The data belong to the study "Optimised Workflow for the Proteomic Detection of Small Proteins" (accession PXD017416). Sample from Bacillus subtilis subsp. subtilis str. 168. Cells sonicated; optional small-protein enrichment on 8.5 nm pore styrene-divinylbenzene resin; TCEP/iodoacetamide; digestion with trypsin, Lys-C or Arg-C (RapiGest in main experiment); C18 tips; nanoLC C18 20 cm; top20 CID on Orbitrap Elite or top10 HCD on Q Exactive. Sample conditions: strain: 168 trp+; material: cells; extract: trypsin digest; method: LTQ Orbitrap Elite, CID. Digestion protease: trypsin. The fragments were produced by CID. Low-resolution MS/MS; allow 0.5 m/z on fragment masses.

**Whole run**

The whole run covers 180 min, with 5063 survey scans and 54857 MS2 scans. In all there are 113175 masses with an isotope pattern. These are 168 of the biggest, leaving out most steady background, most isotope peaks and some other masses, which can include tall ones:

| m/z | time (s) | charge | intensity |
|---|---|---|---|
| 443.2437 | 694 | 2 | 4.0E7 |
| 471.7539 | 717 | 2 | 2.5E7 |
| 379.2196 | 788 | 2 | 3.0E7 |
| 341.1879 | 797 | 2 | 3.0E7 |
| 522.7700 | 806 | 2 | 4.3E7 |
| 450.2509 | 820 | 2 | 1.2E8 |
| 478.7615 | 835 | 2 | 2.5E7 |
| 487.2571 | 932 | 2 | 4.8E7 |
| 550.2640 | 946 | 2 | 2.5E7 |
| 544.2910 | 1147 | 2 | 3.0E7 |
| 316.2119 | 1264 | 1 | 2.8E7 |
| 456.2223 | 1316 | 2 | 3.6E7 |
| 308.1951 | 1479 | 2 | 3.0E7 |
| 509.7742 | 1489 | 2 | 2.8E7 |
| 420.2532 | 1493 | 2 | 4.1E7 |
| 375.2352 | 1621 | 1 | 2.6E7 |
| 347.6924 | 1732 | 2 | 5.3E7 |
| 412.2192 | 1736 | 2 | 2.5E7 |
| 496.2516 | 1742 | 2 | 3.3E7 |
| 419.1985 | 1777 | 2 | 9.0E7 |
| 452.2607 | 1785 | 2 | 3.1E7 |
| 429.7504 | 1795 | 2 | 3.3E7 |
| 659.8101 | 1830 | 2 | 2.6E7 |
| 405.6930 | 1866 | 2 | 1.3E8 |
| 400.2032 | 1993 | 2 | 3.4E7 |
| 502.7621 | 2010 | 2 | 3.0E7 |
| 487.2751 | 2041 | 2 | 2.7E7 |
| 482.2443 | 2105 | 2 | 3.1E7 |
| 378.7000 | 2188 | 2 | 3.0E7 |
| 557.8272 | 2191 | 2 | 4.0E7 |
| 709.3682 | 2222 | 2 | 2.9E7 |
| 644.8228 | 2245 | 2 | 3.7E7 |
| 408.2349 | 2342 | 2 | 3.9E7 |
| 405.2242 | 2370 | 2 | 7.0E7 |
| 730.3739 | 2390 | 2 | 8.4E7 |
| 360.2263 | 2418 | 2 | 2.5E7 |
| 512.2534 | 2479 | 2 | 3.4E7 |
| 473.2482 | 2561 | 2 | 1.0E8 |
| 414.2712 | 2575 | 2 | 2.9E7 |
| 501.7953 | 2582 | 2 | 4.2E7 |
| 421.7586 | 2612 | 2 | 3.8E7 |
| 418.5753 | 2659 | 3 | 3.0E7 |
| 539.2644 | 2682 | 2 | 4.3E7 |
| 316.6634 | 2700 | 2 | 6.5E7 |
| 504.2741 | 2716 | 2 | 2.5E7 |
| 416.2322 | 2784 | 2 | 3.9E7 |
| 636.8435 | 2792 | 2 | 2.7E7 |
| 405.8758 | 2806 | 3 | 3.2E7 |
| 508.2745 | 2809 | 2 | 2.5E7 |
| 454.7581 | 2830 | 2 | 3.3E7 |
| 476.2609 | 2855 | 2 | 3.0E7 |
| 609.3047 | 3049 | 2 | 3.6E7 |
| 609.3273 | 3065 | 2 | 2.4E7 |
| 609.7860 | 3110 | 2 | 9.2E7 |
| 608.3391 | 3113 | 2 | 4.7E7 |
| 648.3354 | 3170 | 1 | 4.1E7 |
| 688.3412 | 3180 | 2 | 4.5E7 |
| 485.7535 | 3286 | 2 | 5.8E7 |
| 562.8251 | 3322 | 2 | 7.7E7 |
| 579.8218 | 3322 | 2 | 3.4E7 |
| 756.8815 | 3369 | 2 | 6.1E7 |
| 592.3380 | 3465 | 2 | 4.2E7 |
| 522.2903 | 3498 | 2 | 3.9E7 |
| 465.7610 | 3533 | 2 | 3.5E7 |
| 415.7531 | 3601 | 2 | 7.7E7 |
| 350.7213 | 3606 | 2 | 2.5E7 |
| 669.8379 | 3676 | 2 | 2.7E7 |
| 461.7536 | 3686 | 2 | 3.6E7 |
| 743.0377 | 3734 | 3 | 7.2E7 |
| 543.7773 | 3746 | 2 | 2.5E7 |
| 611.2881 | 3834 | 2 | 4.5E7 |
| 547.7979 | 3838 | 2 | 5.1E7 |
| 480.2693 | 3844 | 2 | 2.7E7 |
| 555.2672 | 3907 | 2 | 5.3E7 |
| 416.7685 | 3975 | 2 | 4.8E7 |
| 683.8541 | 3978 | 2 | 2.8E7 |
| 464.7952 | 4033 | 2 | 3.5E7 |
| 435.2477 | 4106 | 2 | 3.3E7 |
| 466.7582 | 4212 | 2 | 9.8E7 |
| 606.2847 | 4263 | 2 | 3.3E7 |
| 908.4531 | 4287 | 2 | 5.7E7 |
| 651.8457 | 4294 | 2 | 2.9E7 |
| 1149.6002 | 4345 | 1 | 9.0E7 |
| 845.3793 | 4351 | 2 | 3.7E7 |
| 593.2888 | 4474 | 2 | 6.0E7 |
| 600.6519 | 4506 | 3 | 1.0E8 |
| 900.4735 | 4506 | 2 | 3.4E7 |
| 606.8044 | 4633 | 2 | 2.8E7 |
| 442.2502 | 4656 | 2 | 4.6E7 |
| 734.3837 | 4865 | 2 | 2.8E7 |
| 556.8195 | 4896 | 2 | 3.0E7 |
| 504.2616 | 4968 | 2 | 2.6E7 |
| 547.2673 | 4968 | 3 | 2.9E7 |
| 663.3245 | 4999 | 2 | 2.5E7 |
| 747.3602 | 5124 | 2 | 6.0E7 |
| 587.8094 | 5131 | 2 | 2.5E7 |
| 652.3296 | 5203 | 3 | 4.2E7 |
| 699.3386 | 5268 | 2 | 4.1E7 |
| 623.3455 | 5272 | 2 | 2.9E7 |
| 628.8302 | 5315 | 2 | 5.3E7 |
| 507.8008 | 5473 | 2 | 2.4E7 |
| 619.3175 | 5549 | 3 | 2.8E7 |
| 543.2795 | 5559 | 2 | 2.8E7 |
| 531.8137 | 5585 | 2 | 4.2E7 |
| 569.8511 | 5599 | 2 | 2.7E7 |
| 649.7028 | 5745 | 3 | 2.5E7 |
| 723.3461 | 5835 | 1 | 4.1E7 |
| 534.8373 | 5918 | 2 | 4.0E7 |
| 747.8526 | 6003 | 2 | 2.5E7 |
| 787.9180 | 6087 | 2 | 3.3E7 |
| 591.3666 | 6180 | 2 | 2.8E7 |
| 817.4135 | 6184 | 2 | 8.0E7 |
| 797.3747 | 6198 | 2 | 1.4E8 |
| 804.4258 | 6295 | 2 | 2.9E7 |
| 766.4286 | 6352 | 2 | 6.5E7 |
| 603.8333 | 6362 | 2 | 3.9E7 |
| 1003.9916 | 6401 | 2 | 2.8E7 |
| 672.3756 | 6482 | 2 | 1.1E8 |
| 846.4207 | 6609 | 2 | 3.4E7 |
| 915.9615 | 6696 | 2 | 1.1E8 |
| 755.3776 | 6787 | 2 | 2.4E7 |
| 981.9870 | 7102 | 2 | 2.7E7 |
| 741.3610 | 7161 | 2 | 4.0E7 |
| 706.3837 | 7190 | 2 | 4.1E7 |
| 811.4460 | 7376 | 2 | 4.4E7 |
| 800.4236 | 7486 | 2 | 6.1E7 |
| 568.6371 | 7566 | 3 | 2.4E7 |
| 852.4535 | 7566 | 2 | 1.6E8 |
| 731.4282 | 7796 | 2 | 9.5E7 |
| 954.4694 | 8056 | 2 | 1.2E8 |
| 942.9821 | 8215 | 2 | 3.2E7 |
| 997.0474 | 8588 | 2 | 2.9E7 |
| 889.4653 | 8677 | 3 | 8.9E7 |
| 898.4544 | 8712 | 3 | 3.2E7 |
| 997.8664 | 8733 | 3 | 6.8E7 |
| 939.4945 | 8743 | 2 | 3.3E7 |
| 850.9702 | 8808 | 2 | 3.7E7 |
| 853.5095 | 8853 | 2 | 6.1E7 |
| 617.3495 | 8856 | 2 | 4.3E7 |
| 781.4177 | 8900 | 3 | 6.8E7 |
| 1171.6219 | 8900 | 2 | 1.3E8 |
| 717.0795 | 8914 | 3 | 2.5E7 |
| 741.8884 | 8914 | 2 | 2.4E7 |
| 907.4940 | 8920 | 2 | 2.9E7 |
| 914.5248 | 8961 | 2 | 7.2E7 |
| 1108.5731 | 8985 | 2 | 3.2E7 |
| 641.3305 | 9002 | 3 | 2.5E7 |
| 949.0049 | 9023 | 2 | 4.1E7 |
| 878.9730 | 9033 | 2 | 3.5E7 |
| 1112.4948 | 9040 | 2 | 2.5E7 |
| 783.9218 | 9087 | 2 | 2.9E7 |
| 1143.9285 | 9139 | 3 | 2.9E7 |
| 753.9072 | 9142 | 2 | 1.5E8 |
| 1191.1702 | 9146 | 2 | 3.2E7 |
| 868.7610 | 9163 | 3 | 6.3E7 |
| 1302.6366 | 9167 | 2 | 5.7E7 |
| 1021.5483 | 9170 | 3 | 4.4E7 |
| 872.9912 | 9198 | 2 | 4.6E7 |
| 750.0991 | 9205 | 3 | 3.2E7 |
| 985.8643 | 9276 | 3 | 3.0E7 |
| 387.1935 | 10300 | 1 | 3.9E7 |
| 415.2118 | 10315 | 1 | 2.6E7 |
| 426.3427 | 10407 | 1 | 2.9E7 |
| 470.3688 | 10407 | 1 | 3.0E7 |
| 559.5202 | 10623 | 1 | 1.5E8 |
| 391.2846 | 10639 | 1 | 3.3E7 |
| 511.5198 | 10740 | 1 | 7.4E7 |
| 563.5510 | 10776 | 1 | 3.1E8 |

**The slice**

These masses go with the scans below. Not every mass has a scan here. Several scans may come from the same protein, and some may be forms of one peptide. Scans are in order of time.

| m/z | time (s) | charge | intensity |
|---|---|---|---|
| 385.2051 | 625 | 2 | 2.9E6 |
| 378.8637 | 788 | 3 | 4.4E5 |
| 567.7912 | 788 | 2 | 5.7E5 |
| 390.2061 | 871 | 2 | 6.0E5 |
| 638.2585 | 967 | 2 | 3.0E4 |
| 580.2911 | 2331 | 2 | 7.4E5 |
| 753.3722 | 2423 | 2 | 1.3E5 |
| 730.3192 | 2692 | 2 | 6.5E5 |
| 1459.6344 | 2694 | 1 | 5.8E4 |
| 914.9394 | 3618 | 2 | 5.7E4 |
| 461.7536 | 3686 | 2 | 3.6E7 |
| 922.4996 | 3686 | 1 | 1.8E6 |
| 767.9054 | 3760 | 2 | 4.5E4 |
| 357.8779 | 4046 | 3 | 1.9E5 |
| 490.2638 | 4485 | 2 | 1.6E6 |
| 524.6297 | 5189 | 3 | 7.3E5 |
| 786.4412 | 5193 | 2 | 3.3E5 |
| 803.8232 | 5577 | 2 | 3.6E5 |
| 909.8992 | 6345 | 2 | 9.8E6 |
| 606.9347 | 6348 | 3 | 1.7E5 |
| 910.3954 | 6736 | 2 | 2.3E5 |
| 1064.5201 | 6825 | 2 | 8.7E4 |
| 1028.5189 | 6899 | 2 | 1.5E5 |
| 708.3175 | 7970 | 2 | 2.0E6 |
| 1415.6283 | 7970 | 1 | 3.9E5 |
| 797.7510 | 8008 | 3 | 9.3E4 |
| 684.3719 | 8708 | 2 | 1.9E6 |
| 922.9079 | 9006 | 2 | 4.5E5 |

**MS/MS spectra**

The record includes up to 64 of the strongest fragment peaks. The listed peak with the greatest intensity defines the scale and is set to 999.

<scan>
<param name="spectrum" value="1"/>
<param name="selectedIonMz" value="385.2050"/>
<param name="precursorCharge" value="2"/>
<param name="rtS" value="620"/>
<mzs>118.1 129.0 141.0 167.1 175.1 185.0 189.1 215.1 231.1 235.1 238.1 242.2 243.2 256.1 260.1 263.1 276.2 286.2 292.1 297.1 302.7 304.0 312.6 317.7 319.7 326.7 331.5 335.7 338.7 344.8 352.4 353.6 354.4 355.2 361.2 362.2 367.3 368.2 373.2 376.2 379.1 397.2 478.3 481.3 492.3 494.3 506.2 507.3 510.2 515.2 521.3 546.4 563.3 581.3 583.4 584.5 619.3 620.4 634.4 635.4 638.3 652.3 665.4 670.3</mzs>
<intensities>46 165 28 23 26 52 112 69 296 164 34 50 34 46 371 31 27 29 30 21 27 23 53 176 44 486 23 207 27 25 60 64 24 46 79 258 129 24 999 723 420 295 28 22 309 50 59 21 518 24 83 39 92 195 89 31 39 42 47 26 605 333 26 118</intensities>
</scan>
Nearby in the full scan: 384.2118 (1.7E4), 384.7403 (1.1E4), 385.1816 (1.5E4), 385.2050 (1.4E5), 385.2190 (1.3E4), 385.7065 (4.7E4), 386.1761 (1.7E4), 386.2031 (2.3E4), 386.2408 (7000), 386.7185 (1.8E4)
Assigned peaks: 118.1 is y1, 189.1 is y2, 242.2 is b2-H2O, 260.1 is b2, 276.2 is y3, 326.7 is b6 2+, 355.2 is y4-H2O, 373.2 is y4, 376.2 is precursor-H2O 2+, 379.1 is b3-H2O, 397.2 is b3, 494.3 is b4, 510.2 is y5, 563.3 is b5-H2O, 581.3 is b5, 620.4 is y6-H2O, 638.3 is y6, 652.3 is b6
ID: MKHPSAV
Assignment confidence: 99%
Also possible: nothing close
Protein: Glyceraldehyde-3-phosphate dehydrogenase 2 (gapB, O34425)

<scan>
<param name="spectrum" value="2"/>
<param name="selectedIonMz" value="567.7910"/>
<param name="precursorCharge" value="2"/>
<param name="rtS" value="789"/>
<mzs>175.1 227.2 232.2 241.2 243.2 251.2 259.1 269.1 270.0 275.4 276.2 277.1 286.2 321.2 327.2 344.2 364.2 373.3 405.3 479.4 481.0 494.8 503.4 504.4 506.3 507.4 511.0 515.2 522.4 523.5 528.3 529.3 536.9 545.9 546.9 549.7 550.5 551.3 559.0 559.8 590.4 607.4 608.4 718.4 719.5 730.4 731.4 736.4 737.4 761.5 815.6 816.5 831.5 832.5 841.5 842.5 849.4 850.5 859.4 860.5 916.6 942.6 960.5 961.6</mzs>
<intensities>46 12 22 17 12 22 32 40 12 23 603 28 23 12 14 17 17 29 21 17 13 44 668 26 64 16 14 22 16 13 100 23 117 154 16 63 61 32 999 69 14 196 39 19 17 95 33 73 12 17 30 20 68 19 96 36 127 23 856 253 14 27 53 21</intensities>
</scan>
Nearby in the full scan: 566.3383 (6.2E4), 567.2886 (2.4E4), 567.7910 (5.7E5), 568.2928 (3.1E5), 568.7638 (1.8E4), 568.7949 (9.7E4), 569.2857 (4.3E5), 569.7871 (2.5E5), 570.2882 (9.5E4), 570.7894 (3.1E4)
Assigned peaks: 175.1 is y1, 259.1 is y2-NH3, 269.1 is b2-NH3, 276.2 is y2, 286.2 is b2, 405.3 is y3, 503.4 is y8 2+, 506.3 is y4, 507.4 is y4 M+1, 528.3 is b4, 529.3 is b4 M+1, 559.0 is precursor-H2O 2+, 607.4 is y5, 608.4 is y5 M+1, 730.4 is b6, 731.4 is b6 M+1, 736.4 is y6, 737.4 is y6 M+1, 841.5 is b7-H2O, 849.4 is y7, 850.5 is y7 M+1, 859.4 is b7, 860.5 is b7 M+1, 942.6 is b8-H2O, 960.5 is b8, 961.6 is b8 M+1
ID: ERIETTETR
Assignment confidence: 99%
Also possible: nothing close
Protein: Large ribosomal subunit protein bL17 (rplQ, P20277)

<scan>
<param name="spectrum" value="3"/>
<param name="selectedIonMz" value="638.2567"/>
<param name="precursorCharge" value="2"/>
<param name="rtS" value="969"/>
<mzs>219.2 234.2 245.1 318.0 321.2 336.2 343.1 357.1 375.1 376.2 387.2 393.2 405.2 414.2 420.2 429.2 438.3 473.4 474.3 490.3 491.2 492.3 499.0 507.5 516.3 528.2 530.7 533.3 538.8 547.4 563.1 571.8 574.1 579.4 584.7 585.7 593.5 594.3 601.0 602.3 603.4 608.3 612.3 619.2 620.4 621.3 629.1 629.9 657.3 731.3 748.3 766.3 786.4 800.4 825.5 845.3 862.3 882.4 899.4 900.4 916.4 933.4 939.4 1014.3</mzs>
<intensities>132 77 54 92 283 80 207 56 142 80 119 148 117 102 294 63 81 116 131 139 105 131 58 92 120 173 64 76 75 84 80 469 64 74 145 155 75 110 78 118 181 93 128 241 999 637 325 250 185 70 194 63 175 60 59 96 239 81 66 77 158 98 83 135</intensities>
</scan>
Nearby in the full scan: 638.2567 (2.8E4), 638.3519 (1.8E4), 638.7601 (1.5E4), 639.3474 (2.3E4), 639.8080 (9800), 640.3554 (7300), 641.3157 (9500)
Assigned peaks: 245.1 is y2-NH3, 343.1 is b3, 376.2 is y3, 414.2 is b4, 490.3 is y4, 528.2 is b5, 619.2 is y5, 629.1 is precursor-H2O 2+, 657.3 is b6, 731.3 is y6-NH3, 748.3 is y6, 786.4 is b7, 845.3 is y7-NH3, 862.3 is y7, 882.4 is b8-H2O, 900.4 is b8, 933.4 is y8
ID: NEVANEENNQD
Assignment confidence: 99%
Also possible: nothing close
Protein: Large ribosomal subunit protein bL17 (rplQ, P20277)

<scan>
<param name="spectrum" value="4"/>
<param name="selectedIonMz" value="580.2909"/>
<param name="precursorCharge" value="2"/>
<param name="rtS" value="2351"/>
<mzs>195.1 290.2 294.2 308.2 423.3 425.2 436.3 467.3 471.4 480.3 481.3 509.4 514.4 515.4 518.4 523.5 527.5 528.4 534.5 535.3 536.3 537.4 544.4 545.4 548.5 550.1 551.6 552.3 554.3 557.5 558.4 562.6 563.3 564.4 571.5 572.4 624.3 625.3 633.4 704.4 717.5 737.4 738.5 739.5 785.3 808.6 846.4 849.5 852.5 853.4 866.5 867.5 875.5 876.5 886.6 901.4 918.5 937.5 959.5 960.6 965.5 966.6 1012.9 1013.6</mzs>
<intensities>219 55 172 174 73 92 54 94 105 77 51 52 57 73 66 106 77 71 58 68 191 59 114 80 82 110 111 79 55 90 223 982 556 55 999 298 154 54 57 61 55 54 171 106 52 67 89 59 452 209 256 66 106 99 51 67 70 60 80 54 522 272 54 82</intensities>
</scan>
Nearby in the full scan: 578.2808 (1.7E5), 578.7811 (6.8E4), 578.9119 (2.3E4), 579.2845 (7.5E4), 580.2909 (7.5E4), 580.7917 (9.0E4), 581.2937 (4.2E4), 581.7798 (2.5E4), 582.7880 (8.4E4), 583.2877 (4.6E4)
Assigned peaks: 195.1 is b2, 290.2 is b3-H2O, 294.2 is y2, 308.2 is b3, 423.3 is y3, 509.4 is b5, 518.4 is y4-H2O, 536.3 is y4, 537.4 is y4 M+1, 571.5 is precursor-H2O 2+, 624.3 is b6, 625.3 is b6 M+1, 633.4 is y5-H2O, 737.4 is b7, 738.5 is y6, 739.5 is y6 M+1, 849.5 is b8-NH3, 852.5 is y7, 853.4 is y7 M+1, 866.5 is b8, 867.5 is b8 M+1, 965.5 is y8, 966.6 is y8 M+1, 1013.6 is b9
ID: GHINSDLEFK
Assignment confidence: 99%
Also possible: nothing close
Protein: Cytochrome c oxidase subunit 4B (ctaF, P24013)

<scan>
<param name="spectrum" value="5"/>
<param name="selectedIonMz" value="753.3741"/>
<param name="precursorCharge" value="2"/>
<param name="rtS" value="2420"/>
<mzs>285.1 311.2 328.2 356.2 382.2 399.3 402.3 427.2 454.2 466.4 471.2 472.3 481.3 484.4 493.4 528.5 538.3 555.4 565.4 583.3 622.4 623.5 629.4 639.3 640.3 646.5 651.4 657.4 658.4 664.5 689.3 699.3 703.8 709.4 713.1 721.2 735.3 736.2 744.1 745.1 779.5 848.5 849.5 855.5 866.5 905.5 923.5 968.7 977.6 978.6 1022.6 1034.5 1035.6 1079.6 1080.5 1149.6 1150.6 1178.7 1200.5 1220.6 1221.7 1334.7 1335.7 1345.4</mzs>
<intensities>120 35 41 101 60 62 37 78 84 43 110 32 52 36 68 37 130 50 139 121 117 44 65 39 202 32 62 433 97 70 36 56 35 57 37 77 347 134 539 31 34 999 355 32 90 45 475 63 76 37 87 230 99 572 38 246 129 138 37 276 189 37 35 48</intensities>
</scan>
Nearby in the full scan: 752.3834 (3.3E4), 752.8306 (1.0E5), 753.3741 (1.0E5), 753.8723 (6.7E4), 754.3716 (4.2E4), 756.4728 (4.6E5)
Assigned peaks: 328.2 is b5, 399.3 is a6, 427.2 is b6, 466.4 is b7-H2O, 481.3 is y4, 484.4 is b7, 538.3 is y5, 555.4 is a8, 565.4 is b8-H2O, 583.3 is b8, 622.4 is b9-H2O, 623.5 is b9-H2O M+1, 640.3 is b9, 651.4 is y6, 709.4 is b10-H2O, 744.1 is precursor-H2O 2+, 779.5 is y7, 855.5 is b11, 866.5 is y8, 905.5 is y9-H2O, 923.5 is y9, 968.7 is b12, 1022.6 is y10, 1079.6 is y11, 1080.5 is y11 M+1, 1178.7 is y12
ID: AGAGAVGVGSQLGSC[Carbamidomethyl]SK
Assignment confidence: 99%
Also possible: nothing close
Protein: 2-dehydro-3-deoxy-phosphogluconate aldolase (kdgA, P50846)

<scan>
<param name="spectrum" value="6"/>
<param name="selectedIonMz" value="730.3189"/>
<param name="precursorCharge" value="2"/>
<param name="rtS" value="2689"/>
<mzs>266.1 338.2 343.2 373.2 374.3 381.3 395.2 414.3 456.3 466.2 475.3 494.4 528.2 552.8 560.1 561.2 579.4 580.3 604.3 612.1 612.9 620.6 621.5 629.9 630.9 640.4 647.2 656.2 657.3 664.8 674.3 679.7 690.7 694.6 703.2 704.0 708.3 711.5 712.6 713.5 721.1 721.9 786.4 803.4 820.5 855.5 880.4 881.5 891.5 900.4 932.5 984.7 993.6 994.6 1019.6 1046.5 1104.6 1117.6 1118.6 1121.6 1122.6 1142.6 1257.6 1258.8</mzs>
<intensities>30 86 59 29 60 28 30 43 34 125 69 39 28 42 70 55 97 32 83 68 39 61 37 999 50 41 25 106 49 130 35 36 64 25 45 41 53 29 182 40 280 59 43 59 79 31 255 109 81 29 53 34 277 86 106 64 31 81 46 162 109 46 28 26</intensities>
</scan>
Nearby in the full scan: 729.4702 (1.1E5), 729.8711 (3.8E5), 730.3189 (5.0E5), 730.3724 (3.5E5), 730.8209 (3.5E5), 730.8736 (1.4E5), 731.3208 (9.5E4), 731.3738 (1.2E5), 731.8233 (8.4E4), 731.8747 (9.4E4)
Against scan 3, this peptide measures about 184.12 Da heavier. Recurring here: that scan's b3, b4, b5 and b8. Moved by the same mass: that scan's y4 to 674.3 (y6 here), y5 to 803.4 (y7 here), y6 to 932.5 (y8 here), y7 to 1046.5 (y9 here), y8 to 1117.6 (y10 here).
Assigned peaks: 343.2 is b3, 414.3 is b4, 528.2 is b5, 640.4 is b6-NH3, 674.3 is y6, 721.1 is precursor-H2O 2+, 803.4 is y7, 900.4 is b8, 932.5 is y8, 1046.5 is y9, 1117.6 is y10, 1118.6 is y10 M+1, 1142.6 is b10, 1257.6 is b11
ID: NEVANEENNQDAL
Assignment confidence: 99%
Also possible: nothing close
Protein: Large ribosomal subunit protein bL17 (rplQ, P20277)

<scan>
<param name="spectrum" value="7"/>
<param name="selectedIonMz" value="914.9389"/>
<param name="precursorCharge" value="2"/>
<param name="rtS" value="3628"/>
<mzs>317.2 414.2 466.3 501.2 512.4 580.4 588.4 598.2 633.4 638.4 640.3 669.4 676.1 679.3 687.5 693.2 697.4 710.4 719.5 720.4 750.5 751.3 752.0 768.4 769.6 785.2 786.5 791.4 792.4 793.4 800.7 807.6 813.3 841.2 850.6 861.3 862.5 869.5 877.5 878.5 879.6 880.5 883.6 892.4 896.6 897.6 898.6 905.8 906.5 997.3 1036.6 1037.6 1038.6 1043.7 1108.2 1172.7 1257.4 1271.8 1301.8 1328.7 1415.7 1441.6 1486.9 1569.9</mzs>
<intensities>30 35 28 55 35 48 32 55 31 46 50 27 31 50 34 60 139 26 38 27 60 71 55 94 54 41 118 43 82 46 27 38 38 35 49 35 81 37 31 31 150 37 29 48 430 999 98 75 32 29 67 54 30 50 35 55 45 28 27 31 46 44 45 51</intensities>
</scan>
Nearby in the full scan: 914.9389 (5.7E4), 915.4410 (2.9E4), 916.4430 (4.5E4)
Relative to scan 6, the neutral mass is about 369.24 Da heavier. The peaks in common include scan 6's b4. Moved by the same mass: scan 6's y6 to 1043.7 (y9 here), y7 to 1172.7 (y10 here), y8 to 1301.8 (y11 here), y10 to 1486.9 (y13 here).
Assigned peaks: 414.2 is b4, 640.3 is b6-NH3, 669.4 is y6-H2O, 687.5 is y6, 768.4 is b7-H2O, 769.6 is b7-H2O M+1, 786.5 is b7, 1043.7 is y9, 1172.7 is y10, 1301.8 is y11, 1328.7 is b12, 1441.6 is b13, 1486.9 is y13, 1569.9 is b14
ID: NEVANEENNQDALQKL
Assignment confidence: 99%
Also possible: nothing close
Protein: Large ribosomal subunit protein bL17 (rplQ, P20277)

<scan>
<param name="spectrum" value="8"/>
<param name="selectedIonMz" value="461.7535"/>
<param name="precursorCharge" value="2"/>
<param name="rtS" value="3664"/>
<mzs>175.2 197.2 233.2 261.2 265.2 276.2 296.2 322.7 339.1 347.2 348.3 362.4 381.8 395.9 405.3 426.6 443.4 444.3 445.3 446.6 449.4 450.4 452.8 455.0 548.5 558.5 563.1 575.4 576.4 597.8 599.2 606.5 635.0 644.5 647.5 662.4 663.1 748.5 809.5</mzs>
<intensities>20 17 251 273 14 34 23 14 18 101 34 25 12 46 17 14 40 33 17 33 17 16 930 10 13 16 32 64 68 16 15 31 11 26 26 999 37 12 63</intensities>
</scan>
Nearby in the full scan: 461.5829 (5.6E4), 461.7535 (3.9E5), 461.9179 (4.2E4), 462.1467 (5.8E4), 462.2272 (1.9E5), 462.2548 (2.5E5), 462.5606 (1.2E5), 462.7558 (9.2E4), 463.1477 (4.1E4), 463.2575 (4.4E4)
Assigned peaks: 175.2 is y1, 233.2 is a2, 261.2 is b2, 276.2 is y2, 347.2 is y3, 348.3 is b3, 443.4 is y4-NH3, 452.8 is precursor-H2O 2+, 575.4 is y5, 576.4 is b5, 644.5 is y6-H2O, 647.5 is b6, 662.4 is y6, 809.5 is y7
ID: LFSDIATR
Assignment confidence: 99%
Also possible: nothing close
Protein: Large ribosomal subunit protein bL17 (rplQ, P20277)

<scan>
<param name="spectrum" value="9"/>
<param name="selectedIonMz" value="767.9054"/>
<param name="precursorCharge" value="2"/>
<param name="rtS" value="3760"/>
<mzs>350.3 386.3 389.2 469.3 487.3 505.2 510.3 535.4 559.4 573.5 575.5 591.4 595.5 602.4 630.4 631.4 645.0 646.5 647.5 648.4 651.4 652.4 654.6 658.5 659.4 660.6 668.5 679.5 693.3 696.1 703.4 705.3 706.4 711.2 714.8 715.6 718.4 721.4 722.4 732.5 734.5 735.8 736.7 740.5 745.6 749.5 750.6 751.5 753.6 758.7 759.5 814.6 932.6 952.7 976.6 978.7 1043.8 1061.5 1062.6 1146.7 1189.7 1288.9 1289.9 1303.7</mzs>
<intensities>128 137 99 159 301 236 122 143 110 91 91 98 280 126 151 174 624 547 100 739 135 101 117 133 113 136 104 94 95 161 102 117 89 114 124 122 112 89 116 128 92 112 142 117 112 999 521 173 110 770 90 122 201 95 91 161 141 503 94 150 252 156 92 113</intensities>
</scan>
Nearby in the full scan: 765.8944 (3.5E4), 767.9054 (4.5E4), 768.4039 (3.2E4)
Assigned peaks: 389.2 is y3, 559.4 is y5, 575.5 is a5, 595.5 is y10 2+, 645.0 is y11 2+, 718.4 is b6, 758.7 is precursor-H2O 2+, 932.6 is y8, 976.6 is b8, 1061.5 is y9, 1062.6 is y9 M+1, 1146.7 is b10, 1189.7 is y10, 1288.9 is y11, 1289.9 is y11 M+1
ID: FVVKEDEEAVLEK
Assignment confidence: 99%
Also possible: nothing close
Protein: Swarming motility protein SwrD (swrD, C0H412)

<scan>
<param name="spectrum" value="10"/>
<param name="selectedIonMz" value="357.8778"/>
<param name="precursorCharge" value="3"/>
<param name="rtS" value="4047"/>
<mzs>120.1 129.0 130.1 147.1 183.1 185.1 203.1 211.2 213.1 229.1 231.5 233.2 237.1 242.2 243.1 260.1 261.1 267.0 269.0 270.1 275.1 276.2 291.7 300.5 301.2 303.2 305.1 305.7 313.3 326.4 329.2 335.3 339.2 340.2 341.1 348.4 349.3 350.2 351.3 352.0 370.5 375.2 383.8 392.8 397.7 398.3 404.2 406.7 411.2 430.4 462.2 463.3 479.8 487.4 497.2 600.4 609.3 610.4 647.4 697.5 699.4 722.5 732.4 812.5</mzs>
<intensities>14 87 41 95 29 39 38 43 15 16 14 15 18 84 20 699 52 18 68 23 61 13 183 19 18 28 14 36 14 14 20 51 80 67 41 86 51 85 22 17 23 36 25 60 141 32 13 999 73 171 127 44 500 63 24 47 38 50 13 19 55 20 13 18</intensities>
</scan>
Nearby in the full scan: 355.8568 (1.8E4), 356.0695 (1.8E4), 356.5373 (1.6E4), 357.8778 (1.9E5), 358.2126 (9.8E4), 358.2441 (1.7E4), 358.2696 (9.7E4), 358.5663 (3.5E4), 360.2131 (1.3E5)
Assigned peaks: 129.0 is y1-H2O, 147.1 is y1, 185.1 is a2, 242.2 is y2-H2O, 260.1 is y2, 350.2 is b3, 351.3 is b3 M+1, 375.2 is y3, 397.7 is b7-H2O 2+, 406.7 is b7 2+, 430.4 is y7 2+, 462.2 is y4, 479.8 is y8 2+, 609.3 is y5, 610.4 is b5
ID: LVHLFSDIK
Assignment confidence: 99%
Also possible: nothing close
Protein: Uncharacterized protein YrhF (yrhF, O05398)

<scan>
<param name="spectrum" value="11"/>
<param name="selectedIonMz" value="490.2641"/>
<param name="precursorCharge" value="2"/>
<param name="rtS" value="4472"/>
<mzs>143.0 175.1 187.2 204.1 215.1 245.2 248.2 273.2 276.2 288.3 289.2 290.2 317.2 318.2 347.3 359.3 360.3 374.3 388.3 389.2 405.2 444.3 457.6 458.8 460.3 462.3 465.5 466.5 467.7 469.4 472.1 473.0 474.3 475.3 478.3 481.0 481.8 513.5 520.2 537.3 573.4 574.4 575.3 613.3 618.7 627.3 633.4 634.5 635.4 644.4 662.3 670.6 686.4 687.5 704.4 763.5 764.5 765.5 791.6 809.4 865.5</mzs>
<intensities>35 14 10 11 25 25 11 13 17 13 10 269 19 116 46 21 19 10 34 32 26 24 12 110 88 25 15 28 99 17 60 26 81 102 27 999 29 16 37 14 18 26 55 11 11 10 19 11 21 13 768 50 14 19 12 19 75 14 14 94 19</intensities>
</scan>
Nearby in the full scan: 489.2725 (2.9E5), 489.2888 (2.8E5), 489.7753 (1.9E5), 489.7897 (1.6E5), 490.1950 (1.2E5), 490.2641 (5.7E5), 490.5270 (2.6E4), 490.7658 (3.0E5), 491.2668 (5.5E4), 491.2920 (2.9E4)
Relative to scan 8, the neutral mass is about 57.02 Da heavier. The peaks in common include scan 8's y3, y5, y6 and y7. Moved by the same mass: that scan's b2 to 318.2, b3 to 405.2.
Assigned peaks: 143.0 is a1, 290.2 is a2, 318.2 is b2, 347.3 is y3, 405.2 is b3, 460.3 is y4, 481.0 is precursor-H2O 2+, 520.2 is b4, 575.3 is y5, 662.3 is y6, 809.4 is y7
ID: [Carbamidomethyl]-LFSDIATR
Assignment confidence: 80%
Also possible: nothing close
Protein: Large ribosomal subunit protein bL17 (rplQ, P20277), if the peptide is right

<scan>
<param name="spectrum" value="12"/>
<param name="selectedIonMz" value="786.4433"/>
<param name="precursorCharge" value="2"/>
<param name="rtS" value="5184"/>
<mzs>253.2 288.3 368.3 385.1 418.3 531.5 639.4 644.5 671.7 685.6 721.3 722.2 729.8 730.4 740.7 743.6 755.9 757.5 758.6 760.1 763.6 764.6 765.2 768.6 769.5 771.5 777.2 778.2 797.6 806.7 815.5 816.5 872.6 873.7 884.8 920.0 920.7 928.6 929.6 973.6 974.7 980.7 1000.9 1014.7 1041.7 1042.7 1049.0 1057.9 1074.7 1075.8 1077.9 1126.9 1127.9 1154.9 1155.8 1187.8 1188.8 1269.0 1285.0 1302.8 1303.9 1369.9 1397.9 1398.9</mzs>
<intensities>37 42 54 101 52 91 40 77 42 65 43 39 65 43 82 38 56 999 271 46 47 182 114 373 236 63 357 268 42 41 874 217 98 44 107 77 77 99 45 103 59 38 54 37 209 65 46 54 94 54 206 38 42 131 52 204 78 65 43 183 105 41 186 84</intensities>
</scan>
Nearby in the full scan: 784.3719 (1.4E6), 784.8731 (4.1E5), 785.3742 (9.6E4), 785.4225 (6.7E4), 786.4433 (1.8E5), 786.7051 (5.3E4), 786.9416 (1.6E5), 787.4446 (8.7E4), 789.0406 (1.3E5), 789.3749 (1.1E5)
Assigned peaks: 253.2 is b2-NH3, 368.3 is b3-NH3, 418.3 is y3, 531.5 is y4, 644.5 is y5, 757.5 is y6, 758.6 is y6 M+1, 777.2 is precursor-H2O 2+, 797.6 is b7-H2O, 815.5 is b7, 816.5 is b7 M+1, 872.6 is y7, 873.7 is y7 M+1, 928.6 is b8, 929.6 is b8 M+1, 973.6 is y8, 974.7 is y8 M+1, 1041.7 is b9, 1042.7 is b9 M+1, 1074.7 is y9, 1075.8 is y9 M+1, 1126.9 is a10, 1154.9 is b10, 1155.8 is b10 M+1, 1187.8 is y10, 1188.8 is y10 M+1, 1302.8 is y11, 1303.9 is y11 M+1, 1369.9 is a12, 1397.9 is b12, 1398.9 is b12 M+1
ID: LRDLTTDLIINER
Assignment confidence: 99%
Also possible: nothing close
Protein: Large ribosomal subunit protein bL17 (rplQ, P20277)

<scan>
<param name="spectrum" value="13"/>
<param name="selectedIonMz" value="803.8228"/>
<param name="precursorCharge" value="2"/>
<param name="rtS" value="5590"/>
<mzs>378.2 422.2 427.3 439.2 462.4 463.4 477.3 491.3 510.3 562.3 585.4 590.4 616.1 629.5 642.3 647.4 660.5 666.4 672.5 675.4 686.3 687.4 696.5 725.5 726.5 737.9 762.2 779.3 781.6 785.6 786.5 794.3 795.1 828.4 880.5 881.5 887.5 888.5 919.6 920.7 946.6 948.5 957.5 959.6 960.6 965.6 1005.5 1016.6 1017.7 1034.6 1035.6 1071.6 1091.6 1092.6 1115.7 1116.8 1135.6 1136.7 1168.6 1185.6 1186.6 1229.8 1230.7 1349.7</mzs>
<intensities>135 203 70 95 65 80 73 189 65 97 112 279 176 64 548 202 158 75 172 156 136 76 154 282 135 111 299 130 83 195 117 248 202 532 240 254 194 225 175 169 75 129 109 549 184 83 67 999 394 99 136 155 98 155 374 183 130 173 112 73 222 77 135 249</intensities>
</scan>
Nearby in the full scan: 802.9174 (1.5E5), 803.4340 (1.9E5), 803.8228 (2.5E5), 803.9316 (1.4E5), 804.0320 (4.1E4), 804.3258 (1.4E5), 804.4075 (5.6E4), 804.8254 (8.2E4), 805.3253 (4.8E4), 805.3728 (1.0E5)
Assigned peaks: 422.2 is y3, 585.4 is y4, 642.3 is y5, 666.4 is y10-H2O 2+, 675.4 is y10 2+, 779.3 is b6, 828.4 is y6, 948.5 is b7-NH3, 957.5 is y7, 965.6 is b7, 1005.5 is b8-NH3, 1071.6 is y8, 1185.6 is b9, 1186.6 is y9, 1349.7 is y10
ID: AWYDNEWGYSC[Carbamidomethyl]R
Assignment confidence: 99%
Also possible: nothing close
Protein: Glyceraldehyde-3-phosphate dehydrogenase 2 (gapB, O34425)

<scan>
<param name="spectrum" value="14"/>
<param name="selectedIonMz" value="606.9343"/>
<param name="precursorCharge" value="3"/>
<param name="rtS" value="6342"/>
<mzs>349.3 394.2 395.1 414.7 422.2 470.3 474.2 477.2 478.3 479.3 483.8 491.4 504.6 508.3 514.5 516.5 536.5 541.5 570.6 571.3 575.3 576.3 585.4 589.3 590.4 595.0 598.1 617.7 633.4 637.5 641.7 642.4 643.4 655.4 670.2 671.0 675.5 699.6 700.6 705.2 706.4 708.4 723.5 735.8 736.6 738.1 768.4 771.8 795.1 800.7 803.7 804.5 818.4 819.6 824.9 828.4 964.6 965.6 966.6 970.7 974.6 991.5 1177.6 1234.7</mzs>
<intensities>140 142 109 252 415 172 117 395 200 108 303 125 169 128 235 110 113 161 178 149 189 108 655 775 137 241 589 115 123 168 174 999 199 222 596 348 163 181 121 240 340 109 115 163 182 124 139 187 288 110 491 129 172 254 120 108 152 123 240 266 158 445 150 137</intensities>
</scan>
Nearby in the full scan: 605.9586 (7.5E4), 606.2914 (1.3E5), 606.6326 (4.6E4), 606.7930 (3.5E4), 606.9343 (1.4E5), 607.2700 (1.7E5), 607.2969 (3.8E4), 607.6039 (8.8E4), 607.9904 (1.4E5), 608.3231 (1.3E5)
Compared with scan 13, the neutral mass is about 212.15 Da heavier. The peaks in common include scan 13's y3, y4, y5, y6 and y10 2+. Shifted by that mass: that scan's b6 to 991.5 (b8 here), b7 to 1177.6 (b9 here).
Assigned peaks: 422.2 is y3, 470.3 is b4, 536.5 is y8 2+, 585.4 is y4, 589.3 is b9 2+, 633.4 is b5, 642.4 is y5, 643.4 is y5 M+1, 675.5 is y10 2+, 699.6 is b11 2+, 768.4 is y11 2+, 803.7 is y12 2+, 828.4 is y6, 991.5 is b8, 1177.6 is b9, 1234.7 is b10
ID: VLAWYDNEWGYSC[Carbamidomethyl]R
Assignment confidence: 99%
Also possible: nothing close
Protein: Glyceraldehyde-3-phosphate dehydrogenase 2 (gapB, O34425)

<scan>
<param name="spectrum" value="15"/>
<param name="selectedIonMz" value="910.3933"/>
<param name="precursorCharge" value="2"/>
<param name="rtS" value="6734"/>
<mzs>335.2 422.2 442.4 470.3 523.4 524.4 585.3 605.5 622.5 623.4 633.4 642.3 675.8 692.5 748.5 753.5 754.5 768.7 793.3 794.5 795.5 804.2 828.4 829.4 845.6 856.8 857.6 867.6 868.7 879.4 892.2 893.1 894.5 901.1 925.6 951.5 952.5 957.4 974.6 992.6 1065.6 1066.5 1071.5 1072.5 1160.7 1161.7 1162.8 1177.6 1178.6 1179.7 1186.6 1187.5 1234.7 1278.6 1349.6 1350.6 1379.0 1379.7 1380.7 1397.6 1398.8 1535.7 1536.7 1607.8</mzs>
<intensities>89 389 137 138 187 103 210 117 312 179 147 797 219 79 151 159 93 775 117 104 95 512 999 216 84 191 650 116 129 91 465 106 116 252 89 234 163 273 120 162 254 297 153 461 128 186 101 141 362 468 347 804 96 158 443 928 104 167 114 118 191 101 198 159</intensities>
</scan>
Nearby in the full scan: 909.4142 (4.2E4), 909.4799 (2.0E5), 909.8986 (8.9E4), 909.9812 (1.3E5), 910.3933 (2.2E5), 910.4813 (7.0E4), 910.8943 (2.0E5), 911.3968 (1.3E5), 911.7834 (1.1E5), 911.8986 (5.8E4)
Compared with scan 14, the neutral mass is about 0.99 Da heavier. Shared peaks include scan 14's b4, b5, y3, y4, y5, y6 and y10 2+.
Assigned peaks: 335.2 is y2, 422.2 is y3, 442.4 is a4, 470.3 is b4, 585.3 is y4, 605.5 is a5, 633.4 is b5, 642.3 is y5, 675.8 is y10 2+, 748.5 is b6, 828.4 is y6, 829.4 is y6 M+1, 845.6 is b7-H2O, 957.4 is y7, 974.6 is b8-H2O, 992.6 is b8, 1072.5 is y8, 1161.7 is b9-NH3, 1162.8 is b9-NH3 M+1, 1178.6 is b9, 1187.5 is y9, 1350.6 is y10, 1398.8 is b11, 1536.7 is y11, 1607.8 is y12
ID: VLAWYDN[Deamidated]EWGYSC[Carbamidomethyl]R
Assignment confidence: 99%
Also possible: nothing close
Protein: Glyceraldehyde-3-phosphate dehydrogenase 2 (gapB, O34425)

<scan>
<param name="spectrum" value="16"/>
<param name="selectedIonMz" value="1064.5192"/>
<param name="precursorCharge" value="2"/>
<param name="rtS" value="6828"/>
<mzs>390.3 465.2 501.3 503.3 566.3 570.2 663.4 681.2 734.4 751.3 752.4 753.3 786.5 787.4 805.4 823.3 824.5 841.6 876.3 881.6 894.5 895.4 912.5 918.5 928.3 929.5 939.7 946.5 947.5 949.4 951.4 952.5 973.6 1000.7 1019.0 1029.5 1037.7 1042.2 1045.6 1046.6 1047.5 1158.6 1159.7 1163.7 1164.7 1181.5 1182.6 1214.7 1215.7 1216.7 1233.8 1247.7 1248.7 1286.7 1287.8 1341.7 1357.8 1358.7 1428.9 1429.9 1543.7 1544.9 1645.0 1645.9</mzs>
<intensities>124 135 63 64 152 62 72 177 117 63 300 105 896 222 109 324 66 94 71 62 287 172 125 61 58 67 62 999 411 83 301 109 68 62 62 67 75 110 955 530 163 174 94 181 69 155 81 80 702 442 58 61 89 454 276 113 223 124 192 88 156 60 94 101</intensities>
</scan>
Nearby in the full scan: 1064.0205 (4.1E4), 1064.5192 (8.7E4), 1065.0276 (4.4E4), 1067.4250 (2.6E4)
Assigned peaks: 390.3 is y3, 465.2 is b5-H2O, 503.3 is y4, 566.3 is b6-H2O, 681.2 is b7-H2O, 752.4 is b8-H2O, 786.5 is y6, 787.4 is y6 M+1, 823.3 is b9-H2O, 841.6 is b9, 894.5 is b10-H2O, 912.5 is b10, 928.3 is y7-H2O, 929.5 is y7-NH3, 946.5 is y7, 947.5 is y7 M+1, 951.4 is b11-H2O or y18 2+, 1045.6 is y8, 1046.6 is y8 M+1, 1158.6 is y9, 1159.7 is y9 M+1, 1163.7 is b13-H2O, 1181.5 is b13, 1182.6 is b13 M+1, 1215.7 is y10, 1216.7 is y10 M+1, 1286.7 is y11, 1287.8 is y11 M+1, 1341.7 is b14, 1357.8 is y12, 1358.7 is y12 M+1, 1428.9 is y13, 1429.9 is y13 M+1, 1543.7 is y14, 1645.0 is y15, 1645.9 is y15 M+1
ID: EPGQATDAAAGIVC[Carbamidomethyl]PWLSQR with an M+1 precursor
Assignment confidence: 99%
Also possible: nothing close
Protein: Uncharacterized oxidoreductase YurR (yurR, O32159)

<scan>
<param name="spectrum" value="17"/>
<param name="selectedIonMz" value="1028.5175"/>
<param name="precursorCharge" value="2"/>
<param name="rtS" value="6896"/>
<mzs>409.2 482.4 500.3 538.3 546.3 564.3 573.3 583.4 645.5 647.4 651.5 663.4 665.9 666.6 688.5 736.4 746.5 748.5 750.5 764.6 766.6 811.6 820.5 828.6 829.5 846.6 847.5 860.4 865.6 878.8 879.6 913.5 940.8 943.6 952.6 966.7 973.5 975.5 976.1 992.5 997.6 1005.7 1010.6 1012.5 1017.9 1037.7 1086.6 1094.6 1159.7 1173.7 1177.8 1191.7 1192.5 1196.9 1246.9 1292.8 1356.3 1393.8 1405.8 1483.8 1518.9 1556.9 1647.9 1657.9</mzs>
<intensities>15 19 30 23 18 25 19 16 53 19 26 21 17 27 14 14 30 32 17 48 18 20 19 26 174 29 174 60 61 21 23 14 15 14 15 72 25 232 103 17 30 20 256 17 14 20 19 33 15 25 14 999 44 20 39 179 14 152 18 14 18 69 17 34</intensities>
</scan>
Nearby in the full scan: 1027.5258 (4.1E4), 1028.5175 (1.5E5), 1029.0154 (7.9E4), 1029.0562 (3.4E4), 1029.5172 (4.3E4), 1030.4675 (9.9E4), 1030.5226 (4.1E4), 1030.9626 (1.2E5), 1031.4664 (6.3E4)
Assigned peaks: 500.3 is b5, 538.3 is y4, 645.5 is b6-H2O, 651.5 is y5, 663.4 is b6, 829.5 is y15 2+, 847.5 is b8-H2O, 865.6 is b8, 879.6 is y7, 966.7 is y8, 1037.7 is y9, 1094.6 is y10, 1173.7 is y11-H2O, 1191.7 is y11, 1192.5 is y11 M+1, 1292.8 is y12 or b13, 1393.8 is y13, 1405.8 is b14, 1518.9 is b15, 1556.9 is y14, 1647.9 is b16, 1657.9 is y15
ID: AVEVTYTTPGASDIIESFR
Assignment confidence: 99%
Also possible: nothing close
Protein: 2-dehydro-3-deoxy-phosphogluconate aldolase (kdgA, P50846)

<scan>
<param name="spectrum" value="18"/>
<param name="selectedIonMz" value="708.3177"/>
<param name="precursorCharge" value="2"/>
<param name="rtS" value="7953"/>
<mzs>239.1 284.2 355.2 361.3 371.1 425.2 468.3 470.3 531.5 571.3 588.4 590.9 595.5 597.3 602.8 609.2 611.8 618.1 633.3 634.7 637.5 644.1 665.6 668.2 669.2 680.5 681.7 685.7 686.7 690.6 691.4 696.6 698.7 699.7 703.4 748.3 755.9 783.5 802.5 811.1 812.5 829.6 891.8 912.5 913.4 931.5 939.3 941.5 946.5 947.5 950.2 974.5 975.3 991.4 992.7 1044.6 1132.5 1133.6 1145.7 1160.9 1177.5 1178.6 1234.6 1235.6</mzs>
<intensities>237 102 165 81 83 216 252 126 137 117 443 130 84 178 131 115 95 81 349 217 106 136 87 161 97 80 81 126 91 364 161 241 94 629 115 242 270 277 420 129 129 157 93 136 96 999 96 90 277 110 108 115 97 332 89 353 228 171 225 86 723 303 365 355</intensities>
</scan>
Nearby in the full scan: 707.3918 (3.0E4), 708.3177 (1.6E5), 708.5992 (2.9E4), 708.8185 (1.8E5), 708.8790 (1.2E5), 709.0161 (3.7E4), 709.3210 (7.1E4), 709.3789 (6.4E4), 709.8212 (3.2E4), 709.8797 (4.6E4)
Compared with scan 14, this peptide measures about 403.16 Da lighter. Recurring here: that scan's b4, b5, b8, b9 and b10. Moved by the same mass: that scan's y5 to 239.1 (y2 here), y6 to 425.2 (y3 here).
Assigned peaks: 239.1 is y2, 284.2 is b3, 425.2 is y3, 470.3 is b4, 633.3 is b5, 668.2 is y5, 699.7 is precursor-H2O 2+, 748.3 is b6, 991.4 is b8, 1132.5 is y8, 1133.6 is y8 M+1, 1177.5 is b9, 1178.6 is b9 M+1, 1234.6 is b10, 1235.6 is b10 M+1
ID: VLAWYDNEWGY
Assignment confidence: 99%
Also possible: nothing close
Protein: Glyceraldehyde-3-phosphate dehydrogenase 2 (gapB, O34425)

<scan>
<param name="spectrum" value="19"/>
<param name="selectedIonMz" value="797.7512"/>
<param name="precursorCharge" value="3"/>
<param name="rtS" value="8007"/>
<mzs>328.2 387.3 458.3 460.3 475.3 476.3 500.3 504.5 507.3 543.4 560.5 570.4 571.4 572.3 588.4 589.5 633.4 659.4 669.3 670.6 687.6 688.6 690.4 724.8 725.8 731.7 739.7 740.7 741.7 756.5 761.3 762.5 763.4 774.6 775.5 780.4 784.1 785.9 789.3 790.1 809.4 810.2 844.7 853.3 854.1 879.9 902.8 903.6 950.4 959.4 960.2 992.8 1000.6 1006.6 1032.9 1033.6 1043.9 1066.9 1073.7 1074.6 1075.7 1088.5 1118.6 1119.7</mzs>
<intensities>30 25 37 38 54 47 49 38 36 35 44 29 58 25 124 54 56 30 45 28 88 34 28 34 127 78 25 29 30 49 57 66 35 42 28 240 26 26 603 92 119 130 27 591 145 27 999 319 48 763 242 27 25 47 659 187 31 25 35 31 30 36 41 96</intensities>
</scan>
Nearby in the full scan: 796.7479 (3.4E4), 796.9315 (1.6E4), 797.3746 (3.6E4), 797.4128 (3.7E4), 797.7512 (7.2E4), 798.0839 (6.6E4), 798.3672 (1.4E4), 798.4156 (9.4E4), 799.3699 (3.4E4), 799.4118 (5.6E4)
Assigned peaks: 328.2 is b4, 458.3 is b5-NH3, 475.3 is b5, 588.4 is b6, 589.5 is b6 M+1, 687.6 is b7, 688.6 is b7 M+1, 774.6 is b8, 809.4 is y15 2+, 853.3 is y16 2+, 902.8 is y17 2+, 959.4 is y18 2+, 1032.9 is y19 2+, 1073.7 is b21 2+
ID: AGAQFIVSPGFSADLAEHLSFVK
Assignment confidence: 90%
Also possible: nothing close
Protein: 2-dehydro-3-deoxy-phosphogluconate aldolase (kdgA, P50846)

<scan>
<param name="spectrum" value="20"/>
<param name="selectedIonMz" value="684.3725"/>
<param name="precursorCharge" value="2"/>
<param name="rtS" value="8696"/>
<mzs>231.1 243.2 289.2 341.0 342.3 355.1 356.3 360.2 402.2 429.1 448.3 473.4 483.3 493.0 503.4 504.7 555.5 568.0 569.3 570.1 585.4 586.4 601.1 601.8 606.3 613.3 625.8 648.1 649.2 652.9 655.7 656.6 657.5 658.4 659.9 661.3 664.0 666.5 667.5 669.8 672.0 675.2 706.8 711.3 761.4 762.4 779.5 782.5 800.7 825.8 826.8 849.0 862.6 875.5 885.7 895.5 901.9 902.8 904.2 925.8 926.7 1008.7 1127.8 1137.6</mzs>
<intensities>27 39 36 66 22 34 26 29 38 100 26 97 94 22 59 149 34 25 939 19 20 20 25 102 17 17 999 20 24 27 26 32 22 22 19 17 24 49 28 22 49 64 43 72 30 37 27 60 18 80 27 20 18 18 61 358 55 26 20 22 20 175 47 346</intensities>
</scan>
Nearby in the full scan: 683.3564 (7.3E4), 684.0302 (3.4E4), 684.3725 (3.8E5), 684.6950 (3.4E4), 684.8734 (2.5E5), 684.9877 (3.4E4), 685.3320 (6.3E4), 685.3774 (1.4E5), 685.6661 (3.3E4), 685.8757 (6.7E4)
Assigned peaks: 342.3 is y3-H2O, 355.1 is b3, 360.2 is y3, 473.4 is y4, 483.3 is b5, 504.7 is b10 2+, 569.3 is b11 2+, 625.8 is b12 2+, 711.3 is b7, 782.5 is b8, 885.7 is y8, 895.5 is b9, 1008.7 is b10, 1137.6 is b11
ID: [Delta:H(2)C(2)]-RGDGAPMAIIELV
Assignment confidence: 75%
Also possible: nothing close
Protein: Large ribosomal subunit protein bL17 (rplQ, P20277), if the peptide is right

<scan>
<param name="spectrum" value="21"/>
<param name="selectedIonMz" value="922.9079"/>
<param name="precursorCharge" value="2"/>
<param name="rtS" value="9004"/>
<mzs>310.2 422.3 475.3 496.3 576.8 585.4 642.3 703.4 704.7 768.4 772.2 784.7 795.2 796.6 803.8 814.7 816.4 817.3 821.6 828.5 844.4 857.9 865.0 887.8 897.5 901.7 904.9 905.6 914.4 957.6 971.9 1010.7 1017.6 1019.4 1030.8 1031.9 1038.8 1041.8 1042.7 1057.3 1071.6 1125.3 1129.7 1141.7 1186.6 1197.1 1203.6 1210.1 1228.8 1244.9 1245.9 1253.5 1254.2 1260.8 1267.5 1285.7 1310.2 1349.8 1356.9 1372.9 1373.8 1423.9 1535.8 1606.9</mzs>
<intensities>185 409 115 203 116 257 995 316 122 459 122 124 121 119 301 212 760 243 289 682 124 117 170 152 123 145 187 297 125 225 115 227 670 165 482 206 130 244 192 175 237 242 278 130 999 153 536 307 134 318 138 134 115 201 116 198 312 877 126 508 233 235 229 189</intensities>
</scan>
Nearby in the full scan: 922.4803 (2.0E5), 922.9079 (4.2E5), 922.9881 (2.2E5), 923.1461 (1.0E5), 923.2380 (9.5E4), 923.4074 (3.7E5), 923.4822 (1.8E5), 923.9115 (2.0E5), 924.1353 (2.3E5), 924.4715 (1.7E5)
Relative to scan 14, the neutral mass is about 26.02 Da heavier. Shared peaks include that scan's y3, y4, y5, y6, y11 2+ and y12 2+. Moved by the same mass: that scan's b4 to 496.3, b8 to 1017.6, b9 to 1203.6, b10 to 1260.8.
Assigned peaks: 310.2 is b3, 422.3 is y3, 496.3 is b4, 585.4 is y4, 642.3 is y5, 768.4 is y11 2+, 803.8 is y12 2+, 828.5 is y6, 957.6 is y7, 1017.6 is b8, 1071.6 is y8, 1186.6 is y9, 1203.6 is b9, 1260.8 is b10, 1349.8 is y10, 1423.9 is b11, 1535.8 is y11, 1606.9 is y12
ID: [Delta:H(2)C(2)]-VLAWYDNEWGYSC[Carbamidomethyl]R
Assignment confidence: 85%
Also possible: nothing close
Protein: Glyceraldehyde-3-phosphate dehydrogenase 2 (gapB, O34425)

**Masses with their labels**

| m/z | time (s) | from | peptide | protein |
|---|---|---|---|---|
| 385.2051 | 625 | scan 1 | MKHPSAV | gapB |
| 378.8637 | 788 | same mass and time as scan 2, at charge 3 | ERIETTETR | rplQ |
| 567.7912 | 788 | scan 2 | ERIETTETR | rplQ |
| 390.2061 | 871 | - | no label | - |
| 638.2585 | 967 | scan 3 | NEVANEENNQD | rplQ |
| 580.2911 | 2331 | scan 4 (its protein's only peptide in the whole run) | GHINSDLEFK | ctaF (rests on one peptide) |
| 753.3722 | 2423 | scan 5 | AGAGAVGVGSQLGSC[Carbamidomethyl]SK | kdgA |
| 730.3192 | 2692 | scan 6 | NEVANEENNQDAL | rplQ |
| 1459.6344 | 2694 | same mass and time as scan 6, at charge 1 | NEVANEENNQDAL | rplQ |
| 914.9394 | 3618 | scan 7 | NEVANEENNQDALQKL | rplQ |
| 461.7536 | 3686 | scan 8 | LFSDIATR | rplQ |
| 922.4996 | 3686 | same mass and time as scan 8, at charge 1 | LFSDIATR | rplQ |
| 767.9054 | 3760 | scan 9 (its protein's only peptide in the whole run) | FVVKEDEEAVLEK | swrD (rests on one peptide) |
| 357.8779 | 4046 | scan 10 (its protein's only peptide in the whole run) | LVHLFSDIK | yrhF (rests on one peptide) |
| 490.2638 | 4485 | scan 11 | [Carbamidomethyl]-LFSDIATR (uncertain) | rplQ, if the peptide is right |
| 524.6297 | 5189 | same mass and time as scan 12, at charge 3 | LRDLTTDLIINER | rplQ |
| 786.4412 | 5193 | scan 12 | LRDLTTDLIINER | rplQ |
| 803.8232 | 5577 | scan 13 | AWYDNEWGYSC[Carbamidomethyl]R | gapB |
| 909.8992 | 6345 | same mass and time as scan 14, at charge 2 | VLAWYDNEWGYSC[Carbamidomethyl]R | gapB |
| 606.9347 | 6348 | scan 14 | VLAWYDNEWGYSC[Carbamidomethyl]R | gapB |
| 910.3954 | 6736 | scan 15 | VLAWYDN[Deamidated]EWGYSC[Carbamidomethyl]R | gapB |
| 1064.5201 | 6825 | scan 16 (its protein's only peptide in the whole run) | EPGQATDAAAGIVC[Carbamidomethyl]PWLSQR with an M+1 precursor | yurR (rests on one peptide) |
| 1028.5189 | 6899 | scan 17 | AVEVTYTTPGASDIIESFR | kdgA |
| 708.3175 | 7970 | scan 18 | VLAWYDNEWGY | gapB |
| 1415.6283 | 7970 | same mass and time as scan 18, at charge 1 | VLAWYDNEWGY | gapB |
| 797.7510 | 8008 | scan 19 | AGAQFIVSPGFSADLAEHLSFVK | kdgA |
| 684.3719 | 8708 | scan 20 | [Delta:H(2)C(2)]-RGDGAPMAIIELV (uncertain) | rplQ, if the peptide is right |
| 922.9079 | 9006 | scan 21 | [Delta:H(2)C(2)]-VLAWYDNEWGYSC[Carbamidomethyl]R | gapB |

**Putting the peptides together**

- Scans 1, 13, 14, 15, 18 and 21: 4 peptides of Glyceraldehyde-3-phosphate dehydrogenase 2 (gapB, O34425). These scans cover residues 309-322 and 334-340 of its 340 residues.
- Scans 2, 3, 6, 7, 8 and 12: 6 peptides of Large ribosomal subunit protein bL17 (rplQ, P20277). These scans cover residues 17-36 and 68-90 of its 120 residues. Scans 11 and 20 may belong here too.
- Scans 5, 17 and 19: 3 peptides of 2-dehydro-3-deoxy-phosphogluconate aldolase (kdgA, P50846). These scans cover residues 41-59, 83-105 and 171-187 of its 196 residues.